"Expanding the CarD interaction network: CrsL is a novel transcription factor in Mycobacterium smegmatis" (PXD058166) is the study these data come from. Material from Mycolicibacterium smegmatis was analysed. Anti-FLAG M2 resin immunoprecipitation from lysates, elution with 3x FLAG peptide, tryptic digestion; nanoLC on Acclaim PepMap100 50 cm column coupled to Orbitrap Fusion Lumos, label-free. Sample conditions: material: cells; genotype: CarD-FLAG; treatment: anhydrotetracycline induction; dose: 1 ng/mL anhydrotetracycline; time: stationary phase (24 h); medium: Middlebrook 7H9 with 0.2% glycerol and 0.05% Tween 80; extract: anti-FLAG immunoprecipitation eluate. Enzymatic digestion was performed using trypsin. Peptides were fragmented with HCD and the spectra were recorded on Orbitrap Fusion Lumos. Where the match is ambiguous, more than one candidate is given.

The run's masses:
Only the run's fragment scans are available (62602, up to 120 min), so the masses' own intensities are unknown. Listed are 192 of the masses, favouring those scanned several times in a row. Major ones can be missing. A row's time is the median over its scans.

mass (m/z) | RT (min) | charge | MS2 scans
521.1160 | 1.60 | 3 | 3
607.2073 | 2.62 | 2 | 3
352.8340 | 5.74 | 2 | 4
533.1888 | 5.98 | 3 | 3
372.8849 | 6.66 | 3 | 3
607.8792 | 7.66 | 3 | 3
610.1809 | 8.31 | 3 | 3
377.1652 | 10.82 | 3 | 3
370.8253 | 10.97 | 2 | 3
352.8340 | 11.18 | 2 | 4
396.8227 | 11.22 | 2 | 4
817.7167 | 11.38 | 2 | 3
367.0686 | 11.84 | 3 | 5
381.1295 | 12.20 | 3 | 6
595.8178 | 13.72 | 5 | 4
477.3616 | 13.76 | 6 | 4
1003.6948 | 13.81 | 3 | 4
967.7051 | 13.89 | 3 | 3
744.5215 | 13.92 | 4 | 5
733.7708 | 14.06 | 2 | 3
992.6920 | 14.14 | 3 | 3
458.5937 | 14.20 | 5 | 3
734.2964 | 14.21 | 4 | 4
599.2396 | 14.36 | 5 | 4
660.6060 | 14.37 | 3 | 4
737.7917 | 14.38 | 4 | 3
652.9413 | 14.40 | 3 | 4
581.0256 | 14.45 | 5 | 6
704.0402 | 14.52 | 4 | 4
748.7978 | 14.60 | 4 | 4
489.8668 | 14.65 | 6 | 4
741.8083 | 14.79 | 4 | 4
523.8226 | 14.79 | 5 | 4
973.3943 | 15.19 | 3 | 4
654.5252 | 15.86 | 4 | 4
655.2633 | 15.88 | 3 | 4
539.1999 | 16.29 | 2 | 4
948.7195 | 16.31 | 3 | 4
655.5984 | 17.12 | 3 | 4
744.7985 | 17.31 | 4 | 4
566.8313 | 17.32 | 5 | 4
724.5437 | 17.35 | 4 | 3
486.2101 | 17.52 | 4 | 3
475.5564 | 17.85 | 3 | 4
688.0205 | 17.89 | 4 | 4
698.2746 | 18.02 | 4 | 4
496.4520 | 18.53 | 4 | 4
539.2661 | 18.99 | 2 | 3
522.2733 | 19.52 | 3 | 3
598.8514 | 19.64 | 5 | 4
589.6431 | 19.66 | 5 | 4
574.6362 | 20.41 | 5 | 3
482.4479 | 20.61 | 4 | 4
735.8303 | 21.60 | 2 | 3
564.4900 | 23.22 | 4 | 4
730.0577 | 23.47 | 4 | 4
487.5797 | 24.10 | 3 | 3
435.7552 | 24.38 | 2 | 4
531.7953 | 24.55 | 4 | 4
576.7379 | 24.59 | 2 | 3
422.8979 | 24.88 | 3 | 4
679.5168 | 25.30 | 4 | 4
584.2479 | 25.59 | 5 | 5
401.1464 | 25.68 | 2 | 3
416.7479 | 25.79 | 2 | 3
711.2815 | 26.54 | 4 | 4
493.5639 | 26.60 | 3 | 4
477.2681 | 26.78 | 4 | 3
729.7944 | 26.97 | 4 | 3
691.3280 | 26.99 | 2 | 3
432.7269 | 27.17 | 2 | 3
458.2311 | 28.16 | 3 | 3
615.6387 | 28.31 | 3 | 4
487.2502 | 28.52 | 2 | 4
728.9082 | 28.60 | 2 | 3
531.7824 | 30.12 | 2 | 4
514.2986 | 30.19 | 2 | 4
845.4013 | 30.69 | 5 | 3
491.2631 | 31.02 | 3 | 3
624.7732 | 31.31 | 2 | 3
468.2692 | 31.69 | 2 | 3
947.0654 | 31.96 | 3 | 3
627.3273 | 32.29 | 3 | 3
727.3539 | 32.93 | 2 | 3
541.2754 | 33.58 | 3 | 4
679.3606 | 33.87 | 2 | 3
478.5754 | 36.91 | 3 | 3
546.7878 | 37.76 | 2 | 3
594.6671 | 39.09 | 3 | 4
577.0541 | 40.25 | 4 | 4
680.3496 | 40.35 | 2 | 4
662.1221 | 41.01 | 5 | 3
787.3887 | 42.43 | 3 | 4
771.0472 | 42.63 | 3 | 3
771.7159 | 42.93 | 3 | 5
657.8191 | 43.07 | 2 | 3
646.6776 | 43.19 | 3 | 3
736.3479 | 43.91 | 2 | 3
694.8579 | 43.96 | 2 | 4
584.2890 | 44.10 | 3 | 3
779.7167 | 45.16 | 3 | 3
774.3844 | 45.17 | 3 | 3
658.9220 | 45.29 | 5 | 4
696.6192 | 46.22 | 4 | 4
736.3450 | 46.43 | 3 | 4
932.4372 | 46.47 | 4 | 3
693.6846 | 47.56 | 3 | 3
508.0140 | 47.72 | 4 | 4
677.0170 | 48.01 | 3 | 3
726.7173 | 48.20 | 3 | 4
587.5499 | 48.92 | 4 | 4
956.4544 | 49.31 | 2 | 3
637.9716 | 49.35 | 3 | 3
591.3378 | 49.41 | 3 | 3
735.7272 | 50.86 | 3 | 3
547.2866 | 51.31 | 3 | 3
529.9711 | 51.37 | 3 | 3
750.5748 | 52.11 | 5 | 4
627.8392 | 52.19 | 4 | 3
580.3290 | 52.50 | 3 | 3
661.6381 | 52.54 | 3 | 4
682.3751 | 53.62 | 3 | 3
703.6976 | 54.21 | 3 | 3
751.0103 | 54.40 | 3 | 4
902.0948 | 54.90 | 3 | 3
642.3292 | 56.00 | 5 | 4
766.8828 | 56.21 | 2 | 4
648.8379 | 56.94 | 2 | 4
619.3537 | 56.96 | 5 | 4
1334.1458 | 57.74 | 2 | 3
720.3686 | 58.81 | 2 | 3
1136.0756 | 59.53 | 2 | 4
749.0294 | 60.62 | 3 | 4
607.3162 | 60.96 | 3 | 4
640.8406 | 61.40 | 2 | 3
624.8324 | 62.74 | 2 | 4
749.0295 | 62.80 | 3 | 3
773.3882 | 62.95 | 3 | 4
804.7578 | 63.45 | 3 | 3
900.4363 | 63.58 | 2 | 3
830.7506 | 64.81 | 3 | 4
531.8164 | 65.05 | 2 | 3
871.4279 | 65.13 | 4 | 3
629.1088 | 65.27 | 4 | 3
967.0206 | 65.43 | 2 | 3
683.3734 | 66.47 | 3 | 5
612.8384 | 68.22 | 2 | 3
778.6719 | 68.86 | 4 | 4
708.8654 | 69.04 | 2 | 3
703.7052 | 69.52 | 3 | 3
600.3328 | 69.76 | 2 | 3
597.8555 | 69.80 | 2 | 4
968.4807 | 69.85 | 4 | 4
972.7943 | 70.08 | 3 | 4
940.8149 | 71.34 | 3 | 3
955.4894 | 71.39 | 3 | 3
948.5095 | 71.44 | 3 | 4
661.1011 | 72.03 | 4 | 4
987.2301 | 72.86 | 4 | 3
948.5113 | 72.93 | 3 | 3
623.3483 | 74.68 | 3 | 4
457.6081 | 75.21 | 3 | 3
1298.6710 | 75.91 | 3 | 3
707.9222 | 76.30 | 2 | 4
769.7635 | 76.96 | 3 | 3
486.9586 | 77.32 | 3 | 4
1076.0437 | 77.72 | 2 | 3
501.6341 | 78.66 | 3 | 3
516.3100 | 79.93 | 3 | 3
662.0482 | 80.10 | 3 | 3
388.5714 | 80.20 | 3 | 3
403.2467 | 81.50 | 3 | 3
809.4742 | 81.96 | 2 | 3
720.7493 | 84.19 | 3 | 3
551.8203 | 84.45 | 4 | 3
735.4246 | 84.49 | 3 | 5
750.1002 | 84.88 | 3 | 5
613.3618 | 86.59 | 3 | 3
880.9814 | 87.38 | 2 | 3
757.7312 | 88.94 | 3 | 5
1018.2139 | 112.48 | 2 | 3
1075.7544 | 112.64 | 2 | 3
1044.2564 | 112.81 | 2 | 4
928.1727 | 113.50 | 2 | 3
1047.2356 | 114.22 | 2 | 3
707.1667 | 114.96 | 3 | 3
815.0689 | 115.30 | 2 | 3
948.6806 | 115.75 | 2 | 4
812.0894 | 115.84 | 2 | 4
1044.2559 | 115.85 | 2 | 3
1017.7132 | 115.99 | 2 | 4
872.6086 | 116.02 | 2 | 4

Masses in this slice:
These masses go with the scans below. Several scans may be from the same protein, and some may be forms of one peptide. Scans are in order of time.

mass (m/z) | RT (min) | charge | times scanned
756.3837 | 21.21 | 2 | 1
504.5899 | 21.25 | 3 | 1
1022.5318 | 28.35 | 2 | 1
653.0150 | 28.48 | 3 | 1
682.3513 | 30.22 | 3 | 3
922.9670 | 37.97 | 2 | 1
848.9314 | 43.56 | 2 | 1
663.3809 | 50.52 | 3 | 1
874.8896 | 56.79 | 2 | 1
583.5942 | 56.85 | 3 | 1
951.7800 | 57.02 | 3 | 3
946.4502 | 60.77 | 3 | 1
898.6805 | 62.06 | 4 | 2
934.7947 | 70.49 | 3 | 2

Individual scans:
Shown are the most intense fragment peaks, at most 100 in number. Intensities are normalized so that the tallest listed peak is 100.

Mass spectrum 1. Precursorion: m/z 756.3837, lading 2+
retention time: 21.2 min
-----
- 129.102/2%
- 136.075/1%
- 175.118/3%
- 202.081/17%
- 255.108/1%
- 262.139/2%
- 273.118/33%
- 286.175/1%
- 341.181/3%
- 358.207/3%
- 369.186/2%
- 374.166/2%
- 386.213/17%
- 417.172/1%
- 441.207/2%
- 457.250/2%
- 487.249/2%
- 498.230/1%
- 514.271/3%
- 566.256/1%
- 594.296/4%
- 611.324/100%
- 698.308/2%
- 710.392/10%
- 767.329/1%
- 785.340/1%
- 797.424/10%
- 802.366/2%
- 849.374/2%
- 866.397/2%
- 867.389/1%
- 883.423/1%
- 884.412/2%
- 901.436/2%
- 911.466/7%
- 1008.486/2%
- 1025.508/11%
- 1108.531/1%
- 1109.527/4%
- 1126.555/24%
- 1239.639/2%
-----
Rank 1: SNAITNNSVPGAPNR
ID confidence: near certain, 99%
Protein: DNA-directed RNA polymerase subunit beta (rpoB, P60281)
Annotated peaks: {"175.12": "y1", "202.08": "b2", "255.11": "b3-18", "273.12": "b3", "286.18": "int(AIT)", "341.18": "int(SVPG)", "369.19": "y3-17", "386.21": "y3", "417.17": "int(TNNS)", "457.25": "y4", "487.25": "b5", "514.27": "y5", "594.30": "y6-17", "611.32": "y6", "698.31": "b7-17", "710.39": "y7", "785.34": "b8-17", "797.42": "y8", "802.37": "b8", "883.42": "b9-18", "884.41": "b9-17", "901.44": "b9", "911.47": "y9", "1008.49": "y10-17", "1025.51": "y10", "1108.53": "b12-18", "1109.53": "b12-17", "1239.64": "y12"}

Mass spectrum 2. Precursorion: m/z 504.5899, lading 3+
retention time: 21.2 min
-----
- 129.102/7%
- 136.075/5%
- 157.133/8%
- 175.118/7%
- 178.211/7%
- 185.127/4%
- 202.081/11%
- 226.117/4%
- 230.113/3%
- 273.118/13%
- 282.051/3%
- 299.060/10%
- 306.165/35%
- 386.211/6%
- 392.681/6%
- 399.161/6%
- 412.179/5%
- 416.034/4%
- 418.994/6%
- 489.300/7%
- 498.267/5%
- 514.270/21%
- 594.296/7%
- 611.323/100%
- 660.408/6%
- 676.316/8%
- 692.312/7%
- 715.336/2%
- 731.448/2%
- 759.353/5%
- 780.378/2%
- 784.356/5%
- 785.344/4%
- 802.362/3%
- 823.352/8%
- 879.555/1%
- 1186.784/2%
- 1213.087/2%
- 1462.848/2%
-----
The same neutral mass as scan 1, in a different charge state and at about the same time. The peaks in common include scan 1's b2, b3, b8, y1, y3, y5 and y6.
Rank 1: SNAITNNSVPGAPNR
ID confidence: near certain, 99%
Protein: DNA-directed RNA polymerase subunit beta (rpoB, P60281)
Annotated peaks: {"157.13": "int(AI-28)", "175.12": "y1", "185.13": "int(AI)", "202.08": "b2", "226.12": "int(PGA)", "273.12": "b3", "306.17": "y6^2", "386.21": "y3", "514.27": "y5", "594.30": "y6-17", "611.32": "y6", "715.34": "b7", "784.36": "b8-18", "785.34": "b8-17", "802.36": "b8"}

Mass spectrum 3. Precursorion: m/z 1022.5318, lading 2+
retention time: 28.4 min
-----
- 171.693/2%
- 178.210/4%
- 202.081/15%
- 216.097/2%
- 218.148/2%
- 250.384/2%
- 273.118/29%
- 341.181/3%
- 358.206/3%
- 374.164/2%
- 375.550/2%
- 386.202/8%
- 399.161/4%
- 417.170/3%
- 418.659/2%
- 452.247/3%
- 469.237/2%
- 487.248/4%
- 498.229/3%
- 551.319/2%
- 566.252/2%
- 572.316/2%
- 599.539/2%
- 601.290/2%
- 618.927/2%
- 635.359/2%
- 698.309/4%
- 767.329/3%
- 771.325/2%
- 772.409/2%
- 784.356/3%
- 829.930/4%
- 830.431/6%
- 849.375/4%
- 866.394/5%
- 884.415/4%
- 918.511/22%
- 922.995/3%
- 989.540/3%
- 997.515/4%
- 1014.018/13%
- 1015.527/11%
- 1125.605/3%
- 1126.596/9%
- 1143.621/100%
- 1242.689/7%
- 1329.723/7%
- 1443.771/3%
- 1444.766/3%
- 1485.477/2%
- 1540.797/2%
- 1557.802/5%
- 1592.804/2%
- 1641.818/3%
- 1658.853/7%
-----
Compared with scan 1, this peptide measures about 532.30 Da heavier. The peaks in common include scan 1's b2, b3 and b5. Moved by the same mass: that scan's y3 to 918.51 (y8 here), y4 to 989.54 (y9 here), y6 to 1143.62 (y11 here), y7 to 1242.69 (y12 here), y8 to 1329.72 (y13 here).
Rank 1: SNAITNNSVPGAPNRVSFAK
ID confidence: near certain, 99%
Protein: DNA-directed RNA polymerase subunit beta (rpoB, P60281)
Annotated peaks: {"202.08": "b2", "216.10": "int(TN)", "218.15": "y2", "273.12": "b3", "341.18": "int(SVPG)", "358.21": "a4", "386.20": "b4", "417.17": "int(TNNS)", "452.25": "y4", "469.24": "b5-18", "487.25": "b5", "551.32": "y5", "572.32": "y11^2", "601.29": "b6", "698.31": "b7-17", "784.36": "b8-18", "829.93": "y16^2", "830.43": "y16^2 isotope", "918.51": "y8", "989.54": "y9", "1014.02": "parent-17^2", "1125.61": "y11-18", "1126.60": "y11-17", "1143.62": "y11", "1242.69": "y12", "1329.72": "y13", "1443.77": "y14", "1444.77": "y14 isotope", "1557.80": "y15", "1592.80": "b16", "1641.82": "y16-17", "1658.85": "y16"}

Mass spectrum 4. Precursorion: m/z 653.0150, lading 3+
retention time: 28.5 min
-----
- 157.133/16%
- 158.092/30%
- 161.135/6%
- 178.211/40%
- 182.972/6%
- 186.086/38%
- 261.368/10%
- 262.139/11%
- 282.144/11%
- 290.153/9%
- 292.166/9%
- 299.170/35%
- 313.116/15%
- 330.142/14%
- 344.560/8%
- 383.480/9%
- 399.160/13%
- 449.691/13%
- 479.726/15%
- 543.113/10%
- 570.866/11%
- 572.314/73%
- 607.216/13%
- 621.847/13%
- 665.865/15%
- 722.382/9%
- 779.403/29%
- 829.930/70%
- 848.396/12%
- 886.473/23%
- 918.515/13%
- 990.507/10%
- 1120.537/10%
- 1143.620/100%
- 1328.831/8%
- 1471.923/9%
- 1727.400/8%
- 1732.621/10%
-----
Relative to scan 3, the neutral mass is about 87.03 Da lighter. Shared peaks include scan 3's y8, y11, y11^2 and y16^2. Shifted by that mass: scan 3's b3 to 186.09 (b2 here), b4 to 299.17 (b3 here).
Rank 1: NAITNNSVPGAPNRVSFAK
ID confidence: very likely, 90%
Protein: DNA-directed RNA polymerase subunit beta (rpoB, P60281)
Annotated peaks: {"158.09": "a2", "186.09": "b2", "282.14": "b3-17", "299.17": "b3", "572.31": "y11^2", "621.85": "y12^2", "722.38": "y14^2", "779.40": "y15^2", "829.93": "y16^2", "886.47": "y17^2", "918.52": "y8", "1143.62": "y11"}

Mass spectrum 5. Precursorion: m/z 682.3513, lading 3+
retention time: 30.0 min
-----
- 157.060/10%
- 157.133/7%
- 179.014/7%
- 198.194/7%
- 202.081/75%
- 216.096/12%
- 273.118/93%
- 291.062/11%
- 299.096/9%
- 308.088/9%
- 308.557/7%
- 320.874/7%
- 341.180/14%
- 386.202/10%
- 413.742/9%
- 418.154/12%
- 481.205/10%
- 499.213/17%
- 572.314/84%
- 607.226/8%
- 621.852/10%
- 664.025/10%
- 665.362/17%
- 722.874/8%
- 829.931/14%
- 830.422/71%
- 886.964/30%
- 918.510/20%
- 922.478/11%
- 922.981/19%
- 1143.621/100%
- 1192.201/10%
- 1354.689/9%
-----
Compared with scan 3, the neutral mass is about 0.98 Da heavier. Recurring here: that scan's b2, b3, b4, y8, y11 and y11^2. Moved by the same mass, divided by the ion's charge: scan 3's y16^2 to 830.42.
Rank 1: SNAITNN[Deamidated]SVPGAPNRVSFAK
ID confidence: likely, 80%
Alternatives: SNAITN[Deamidated]NSVPGAPNRVSFAK [long shot, 10%]
Protein: DNA-directed RNA polymerase subunit beta (rpoB, P60281)
Annotated peaks (first sequence): {"202.08": "b2", "216.10": "int(TN)", "273.12": "b3", "341.18": "int(SVPG)", "386.20": "b4", "418.15": "int(TNN[Deamidated]S)", "572.31": "y11^2", "621.85": "y12^2", "665.36": "y13^2", "722.87": "y14^2", "830.42": "y16^2", "886.96": "y17^2", "918.51": "y8", "922.48": "y18^2", "922.98": "y18^2 isotope", "1143.62": "y11"}

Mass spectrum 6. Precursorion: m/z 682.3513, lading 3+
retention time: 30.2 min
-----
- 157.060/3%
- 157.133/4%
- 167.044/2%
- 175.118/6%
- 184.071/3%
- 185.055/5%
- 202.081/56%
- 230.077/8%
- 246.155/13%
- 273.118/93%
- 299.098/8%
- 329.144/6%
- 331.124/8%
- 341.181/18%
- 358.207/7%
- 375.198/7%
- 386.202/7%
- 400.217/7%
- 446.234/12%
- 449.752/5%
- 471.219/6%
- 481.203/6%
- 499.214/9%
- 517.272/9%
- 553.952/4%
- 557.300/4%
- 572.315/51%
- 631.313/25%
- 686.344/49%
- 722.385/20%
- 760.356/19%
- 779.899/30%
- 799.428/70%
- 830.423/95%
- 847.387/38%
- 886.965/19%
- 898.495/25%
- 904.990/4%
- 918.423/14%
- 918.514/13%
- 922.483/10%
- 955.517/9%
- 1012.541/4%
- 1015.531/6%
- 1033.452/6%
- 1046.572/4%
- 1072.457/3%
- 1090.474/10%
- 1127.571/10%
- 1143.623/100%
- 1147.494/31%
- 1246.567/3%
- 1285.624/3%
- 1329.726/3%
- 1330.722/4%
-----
Against scan 3, the neutral mass is about 0.98 Da heavier. Shared peaks include scan 3's b2, b3, b4, y8, y11, y11^2 and y13. Moved by the same mass, divided by the ion's charge: scan 3's y16^2 to 830.42.
Rank 1: SNAITN[Deamidated]NSVPGAPNRVSFAK
ID confidence: very likely, 85%
Alternatives: none of these [long shot, 15%]
Protein: DNA-directed RNA polymerase subunit beta (rpoB, P60281)
Annotated peaks: {"184.07": "b2-18", "185.06": "b2-17", "202.08": "b2", "230.08": "int(N[Deamidated]N)", "273.12": "b3", "331.12": "int(TN[Deamidated]N)", "341.18": "int(SVPG)", "358.21": "a4", "386.20": "b4", "400.22": "int(NAIT)", "572.32": "y11^2", "722.39": "y14^2", "779.90": "y15^2", "830.42": "y16^2", "886.97": "y17^2", "918.51": "y8", "922.48": "y18^2", "1046.57": "y10", "1143.62": "y11", "1329.73": "y13", "1330.72": "y13 isotope"}

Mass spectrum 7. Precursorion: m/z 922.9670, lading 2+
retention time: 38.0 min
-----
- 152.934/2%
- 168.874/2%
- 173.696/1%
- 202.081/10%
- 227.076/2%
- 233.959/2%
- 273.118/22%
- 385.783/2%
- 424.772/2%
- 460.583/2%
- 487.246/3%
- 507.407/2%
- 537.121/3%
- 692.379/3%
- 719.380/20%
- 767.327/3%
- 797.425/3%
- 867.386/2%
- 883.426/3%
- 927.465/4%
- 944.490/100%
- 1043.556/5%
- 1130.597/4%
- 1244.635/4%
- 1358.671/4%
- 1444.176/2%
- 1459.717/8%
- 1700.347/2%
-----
Compared with scan 3, the neutral mass is about 199.13 Da lighter. Shared peaks include that scan's b2, b3 and b5. Moved by the same mass: scan 3's y8 to 719.38 (y6 here), y11 to 944.49 (y9 here), y12 to 1043.56 (y10 here), y13 to 1130.60 (y11 here), y14 to 1244.64 (y12 here).
Rank 1: SNAITNNSVPGAPNRVSF
ID confidence: near certain, 99%
Protein: DNA-directed RNA polymerase subunit beta (rpoB, P60281)
Annotated peaks: {"202.08": "b2", "273.12": "b3", "487.25": "b5", "719.38": "y6", "883.43": "b9-18", "927.47": "y9-17", "944.49": "y9", "1043.56": "y10", "1130.60": "y11", "1244.64": "y12", "1358.67": "y13", "1459.72": "y14"}

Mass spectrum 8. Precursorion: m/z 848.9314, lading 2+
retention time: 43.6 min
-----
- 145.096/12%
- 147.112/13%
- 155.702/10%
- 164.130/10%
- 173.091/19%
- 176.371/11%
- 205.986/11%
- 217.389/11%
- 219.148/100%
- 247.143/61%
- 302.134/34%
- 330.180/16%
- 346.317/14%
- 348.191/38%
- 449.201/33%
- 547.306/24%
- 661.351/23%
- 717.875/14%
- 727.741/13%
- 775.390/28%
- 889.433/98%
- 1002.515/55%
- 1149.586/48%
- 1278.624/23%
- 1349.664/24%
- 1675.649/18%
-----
Rank 1: FVTAEFINNNTGEIK
ID confidence: near certain, 99%
Protein: DNA-directed RNA polymerase subunit beta (rpoB, P60281)
Annotated peaks: {"145.10": "int(TA-28)", "147.11": "y1", "173.09": "int(TA)", "219.15": "a2", "247.14": "b2", "302.13": "int(TAE)", "330.18": "b3-18", "348.19": "b3", "449.20": "int(TAEF)", "547.31": "y5", "661.35": "y6", "775.39": "y7", "889.43": "y8", "1002.52": "y9", "1149.59": "y10", "1278.62": "y11", "1349.66": "y12"}

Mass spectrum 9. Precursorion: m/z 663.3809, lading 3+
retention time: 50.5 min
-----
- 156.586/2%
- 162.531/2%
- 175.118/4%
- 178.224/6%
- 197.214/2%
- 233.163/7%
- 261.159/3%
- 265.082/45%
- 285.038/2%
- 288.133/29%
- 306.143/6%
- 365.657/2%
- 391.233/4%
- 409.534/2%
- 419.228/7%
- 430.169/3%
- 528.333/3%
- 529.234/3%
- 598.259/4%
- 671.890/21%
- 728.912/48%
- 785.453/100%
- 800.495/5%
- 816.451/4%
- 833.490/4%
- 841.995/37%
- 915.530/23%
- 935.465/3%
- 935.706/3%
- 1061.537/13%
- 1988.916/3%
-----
Rank 1: GTFIINGTERVVVSQLVR
ID confidence: very likely, 90%
Protein: DNA-directed RNA polymerase subunit beta (rpoB, P60281)
Annotated peaks: {"175.12": "y1", "233.16": "int(FI-28)", "261.16": "int(FI)", "288.13": "b3-18", "306.14": "b3", "391.23": "a4", "419.23": "b4", "528.33": "y9^2", "671.89": "y12^2", "728.91": "y13^2", "785.45": "y14^2", "800.50": "y7", "833.49": "y15-17^2", "842.00": "y15^2", "915.53": "y16^2"}

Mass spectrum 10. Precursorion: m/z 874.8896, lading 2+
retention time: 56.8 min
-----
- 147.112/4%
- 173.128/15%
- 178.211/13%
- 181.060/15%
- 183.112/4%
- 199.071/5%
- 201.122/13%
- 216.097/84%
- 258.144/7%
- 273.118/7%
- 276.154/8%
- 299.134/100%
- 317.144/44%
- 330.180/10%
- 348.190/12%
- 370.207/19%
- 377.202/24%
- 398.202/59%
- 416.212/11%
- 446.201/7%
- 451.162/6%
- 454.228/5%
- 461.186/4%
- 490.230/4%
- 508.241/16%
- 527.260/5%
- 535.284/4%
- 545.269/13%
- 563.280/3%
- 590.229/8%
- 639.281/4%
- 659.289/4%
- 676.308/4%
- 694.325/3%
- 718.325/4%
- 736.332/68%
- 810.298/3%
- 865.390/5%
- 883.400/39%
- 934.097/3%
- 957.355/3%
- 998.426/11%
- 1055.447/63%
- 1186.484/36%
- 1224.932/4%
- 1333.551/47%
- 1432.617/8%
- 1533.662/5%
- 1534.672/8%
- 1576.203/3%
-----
Rank 1: SQTVFMGDFPMMTEK
ID confidence: near certain, 99%
Protein: DNA-directed RNA polymerase subunit beta (rpoB, P60281)
Annotated peaks: {"147.11": "y1", "173.13": "int(TV-28)", "183.11": "int(TV-18)", "199.07": "b2-17", "201.12": "int(TV)", "216.10": "b2", "258.14": "y2-18", "276.15": "y2", "299.13": "b3-18", "317.14": "b3", "330.18": "int(TVF-18)", "348.19": "int(TVF)", "377.20": "y3", "398.20": "b4-18", "416.21": "b4", "451.16": "int(FMGD)", "461.19": "int(PMMT)", "490.23": "y4-18", "508.24": "y4", "535.28": "a5", "545.27": "b5-18", "563.28": "b5", "590.23": "int(PMMTE)", "639.28": "y5", "676.31": "b6-18", "694.33": "b6", "718.33": "y6-18", "736.33": "y6", "865.39": "y7-18", "883.40": "y7", "998.43": "y8", "1055.45": "y9", "1186.48": "y10", "1333.55": "y11", "1432.62": "y12", "1533.66": "y13", "1534.67": "y13 isotope"}

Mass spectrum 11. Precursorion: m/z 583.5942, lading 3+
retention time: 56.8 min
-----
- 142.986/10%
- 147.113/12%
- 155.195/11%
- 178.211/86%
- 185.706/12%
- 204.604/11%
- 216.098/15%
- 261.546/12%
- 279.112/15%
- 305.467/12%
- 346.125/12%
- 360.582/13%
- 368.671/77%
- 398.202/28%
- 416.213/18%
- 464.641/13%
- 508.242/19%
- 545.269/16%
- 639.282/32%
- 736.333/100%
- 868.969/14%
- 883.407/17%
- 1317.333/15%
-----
Same neutral mass as scan 10, in a different charge state and at about the same time. The peaks in common include that scan's b2, b4, y1, y4, y5, y6 and y7.
Rank 1: SQTVFMGDFPMMTEK
ID confidence: near certain, 99%
Protein: DNA-directed RNA polymerase subunit beta (rpoB, P60281)
Annotated peaks: {"147.11": "y1", "216.10": "b2", "368.67": "y6^2", "398.20": "b4-18", "416.21": "b4", "508.24": "y4", "545.27": "b5-18", "639.28": "y5", "736.33": "y6", "883.41": "y7"}

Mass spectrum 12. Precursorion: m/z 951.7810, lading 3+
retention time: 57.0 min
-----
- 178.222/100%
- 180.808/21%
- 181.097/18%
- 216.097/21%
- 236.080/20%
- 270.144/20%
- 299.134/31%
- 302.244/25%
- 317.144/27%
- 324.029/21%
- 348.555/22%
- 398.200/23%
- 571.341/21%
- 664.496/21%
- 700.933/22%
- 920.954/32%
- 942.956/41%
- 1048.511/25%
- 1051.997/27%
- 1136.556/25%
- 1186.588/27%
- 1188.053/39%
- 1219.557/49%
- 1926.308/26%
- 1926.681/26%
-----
Rank 1: SQTVFMGDFPM[Oxidation]MTEKGTFIINGTER
ID confidence: long shot, 30%
Alternatives: SQTVFMGDFPMM[Oxidation]TEKGTFIINGTER [long shot, 30%]; none of these [toss-up, 40%]
Protein: DNA-directed RNA polymerase subunit beta (rpoB, P60281), if the peptide is right
Annotated peaks (first sequence): {"216.10": "b2", "299.13": "b3-18", "317.14": "b3", "398.20": "b4-18", "920.95": "y16^2", "1052.00": "y18^2", "1219.56": "y21^2"}

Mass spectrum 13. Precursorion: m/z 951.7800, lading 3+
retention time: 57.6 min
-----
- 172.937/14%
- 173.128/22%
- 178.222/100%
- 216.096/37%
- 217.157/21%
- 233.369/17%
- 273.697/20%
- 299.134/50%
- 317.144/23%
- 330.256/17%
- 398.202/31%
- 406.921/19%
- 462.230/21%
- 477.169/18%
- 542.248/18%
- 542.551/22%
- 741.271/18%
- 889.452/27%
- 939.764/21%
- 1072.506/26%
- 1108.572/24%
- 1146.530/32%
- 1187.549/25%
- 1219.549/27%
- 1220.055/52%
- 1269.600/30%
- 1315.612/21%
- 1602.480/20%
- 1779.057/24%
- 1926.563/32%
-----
Rank 1: SQTVFM[Oxidation]GDFPMMTEKGTFIINGTER
ID confidence: toss-up, 55%
Alternatives: none of these [toss-up, 45%]
Protein: DNA-directed RNA polymerase subunit beta (rpoB, P60281), if the peptide is right
Annotated peaks: {"216.10": "b2", "299.13": "b3-18", "317.14": "b3", "398.20": "b4-18", "462.23": "y4", "1072.51": "y19^2", "1187.55": "b21-18^2", "1219.55": "y21^2", "1220.06": "y21^2 isotope"}

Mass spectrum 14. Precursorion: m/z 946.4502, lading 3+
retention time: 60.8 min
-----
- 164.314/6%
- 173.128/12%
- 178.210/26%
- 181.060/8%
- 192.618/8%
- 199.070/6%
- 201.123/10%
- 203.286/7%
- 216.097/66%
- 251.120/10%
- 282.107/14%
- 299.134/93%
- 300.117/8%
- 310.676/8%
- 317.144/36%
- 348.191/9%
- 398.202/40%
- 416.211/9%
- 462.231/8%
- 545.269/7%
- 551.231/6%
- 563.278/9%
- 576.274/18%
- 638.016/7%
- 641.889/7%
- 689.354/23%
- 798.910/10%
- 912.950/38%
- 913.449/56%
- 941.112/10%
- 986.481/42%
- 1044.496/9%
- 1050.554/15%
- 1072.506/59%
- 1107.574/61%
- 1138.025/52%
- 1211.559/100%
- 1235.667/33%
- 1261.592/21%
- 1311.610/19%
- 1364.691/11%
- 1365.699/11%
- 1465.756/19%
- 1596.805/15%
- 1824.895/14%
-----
Against scan 10, this peptide measures about 1088.56 Da heavier. The peaks in common include scan 10's b2, b3, b4 and b5. Moved by the same mass: that scan's y1 to 1235.67 (y11 here), y3 to 1465.76 (y13 here), y4 to 1596.81 (y14 here), y6 to 1824.90 (y16 here).
Rank 1: SQTVFMGDFPMMTEKGTFIINGTER
ID confidence: near certain, 99%
Protein: DNA-directed RNA polymerase subunit beta (rpoB, P60281)
Annotated peaks: {"173.13": "int(TV-28)", "199.07": "b2-17", "201.12": "int(TV)", "216.10": "b2", "299.13": "b3-18", "300.12": "b3-17", "317.14": "b3", "348.19": "int(TVF)", "398.20": "b4-18", "416.21": "b4", "462.23": "y4", "545.27": "b5-18", "563.28": "b5", "576.27": "y5", "689.35": "y6", "798.91": "y14^2", "912.95": "y16^2", "913.45": "y16^2 isotope", "986.48": "y17^2", "1050.55": "y9", "1072.51": "y19^2", "1107.57": "y10", "1138.03": "y20^2", "1211.56": "y21^2", "1235.67": "y11", "1311.61": "y23^2", "1465.76": "y13", "1596.81": "y14", "1824.90": "y16"}

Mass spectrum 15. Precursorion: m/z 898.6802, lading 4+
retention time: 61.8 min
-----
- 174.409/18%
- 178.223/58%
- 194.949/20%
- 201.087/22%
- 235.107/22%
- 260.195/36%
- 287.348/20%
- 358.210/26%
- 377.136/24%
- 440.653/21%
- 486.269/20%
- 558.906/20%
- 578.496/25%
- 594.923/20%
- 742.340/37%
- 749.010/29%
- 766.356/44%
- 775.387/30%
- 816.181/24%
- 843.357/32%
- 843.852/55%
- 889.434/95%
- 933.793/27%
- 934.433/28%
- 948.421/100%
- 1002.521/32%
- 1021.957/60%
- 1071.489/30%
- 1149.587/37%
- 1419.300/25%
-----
Against scan 8, the neutral mass is about 1894.84 Da heavier. Shared peaks include that scan's y7, y8, y9 and y10.
Rank 1: ASVDEC[Carbamidomethyl]KDKDMTYAAPLFVTAEFINNNTGEIK
ID confidence: very likely, 90%
Protein: DNA-directed RNA polymerase subunit beta (rpoB, P60281)
Annotated peaks: {"201.09": "int(AE)", "235.11": "int(YA)", "260.20": "y2", "358.21": "int(PLF)", "594.92": "b16^3", "775.39": "y7", "843.36": "b15^2", "843.85": "b15^2 isotope", "889.43": "y8", "948.42": "b17^2", "1002.52": "y9", "1021.96": "b18^2", "1071.49": "b19^2", "1149.59": "y10"}

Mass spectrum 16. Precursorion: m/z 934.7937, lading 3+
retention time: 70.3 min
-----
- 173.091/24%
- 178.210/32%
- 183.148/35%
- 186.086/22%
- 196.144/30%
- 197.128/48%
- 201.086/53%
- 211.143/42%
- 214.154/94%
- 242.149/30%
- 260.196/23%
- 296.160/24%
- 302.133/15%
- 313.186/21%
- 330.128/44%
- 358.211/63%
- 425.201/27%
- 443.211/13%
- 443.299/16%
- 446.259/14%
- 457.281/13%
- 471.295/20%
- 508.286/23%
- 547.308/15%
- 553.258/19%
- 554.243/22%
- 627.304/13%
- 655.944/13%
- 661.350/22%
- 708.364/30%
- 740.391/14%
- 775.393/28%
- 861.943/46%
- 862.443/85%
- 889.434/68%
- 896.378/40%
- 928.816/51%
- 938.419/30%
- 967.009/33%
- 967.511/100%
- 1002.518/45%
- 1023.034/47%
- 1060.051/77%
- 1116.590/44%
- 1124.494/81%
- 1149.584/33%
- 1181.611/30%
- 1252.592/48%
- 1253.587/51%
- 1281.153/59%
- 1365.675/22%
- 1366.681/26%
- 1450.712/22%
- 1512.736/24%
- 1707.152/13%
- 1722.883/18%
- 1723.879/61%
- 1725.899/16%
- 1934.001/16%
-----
Compared with scan 15, this peptide measures about 789.33 Da lighter. Shared peaks include that scan's y2, y7, y8, y9 and y10.
Rank 1: DKDMTYAAPLFVTAEFINNNTGEIK
ID confidence: very likely, 90%
Protein: DNA-directed RNA polymerase subunit beta (rpoB, P60281)
Annotated peaks: {"260.20": "y2", "446.26": "y4", "547.31": "y5", "661.35": "y6", "775.39": "y7", "889.43": "y8", "896.38": "b8", "1002.52": "y9", "1149.58": "y10", "1253.59": "b11", "1450.71": "y13"}
Probably mixed in: QIAEELGQPLPLFIKWDDAEYGLR, 3+, precursor 934.49. Ions: b2 242.15, b3 313.19, y4 508.29, y6 708.36, y8 938.42, y9 1124.49, y10 1252.59, y11 1365.68, y12 1512.74, y14 1722.88

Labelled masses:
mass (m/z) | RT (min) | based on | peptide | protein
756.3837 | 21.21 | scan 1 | SNAITNNSVPGAPNR | rpoB
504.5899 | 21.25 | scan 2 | SNAITNNSVPGAPNR | rpoB
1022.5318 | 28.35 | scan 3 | SNAITNNSVPGAPNRVSFAK | rpoB
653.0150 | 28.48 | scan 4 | NAITNNSVPGAPNRVSFAK | rpoB
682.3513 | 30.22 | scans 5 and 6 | SNAITN[Deamidated]NSVPGAPNRVSFAK | rpoB
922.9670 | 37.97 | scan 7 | SNAITNNSVPGAPNRVSF | rpoB
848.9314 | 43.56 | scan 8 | FVTAEFINNNTGEIK | rpoB
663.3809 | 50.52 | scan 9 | GTFIINGTERVVVSQLVR | rpoB
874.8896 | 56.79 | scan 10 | SQTVFMGDFPMMTEK | rpoB
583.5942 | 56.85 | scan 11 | SQTVFMGDFPMMTEK | rpoB
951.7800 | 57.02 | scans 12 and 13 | SQTVFM[Oxidation]GDFPMMTEKGTFIINGTER (uncertain) | rpoB, if the peptide is right
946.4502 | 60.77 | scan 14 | SQTVFMGDFPMMTEKGTFIINGTER | rpoB
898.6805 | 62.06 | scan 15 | ASVDEC[Carbamidomethyl]KDKDMTYAAPLFVTAEFINNNTGEIK | rpoB
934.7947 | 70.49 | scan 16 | DKDMTYAAPLFVTAEFINNNTGEIK | rpoB

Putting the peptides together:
- Scans 1, 2, 3, 4, 5, 6, 7, 8, 9, 10, 11, 14, 15 and 16: 10 peptides of DNA-directed RNA polymerase subunit beta (rpoB, P60281). These scans cover residues 15-34 and 108-172 of its 1169 residues. Scans 12 and 13 may belong here too.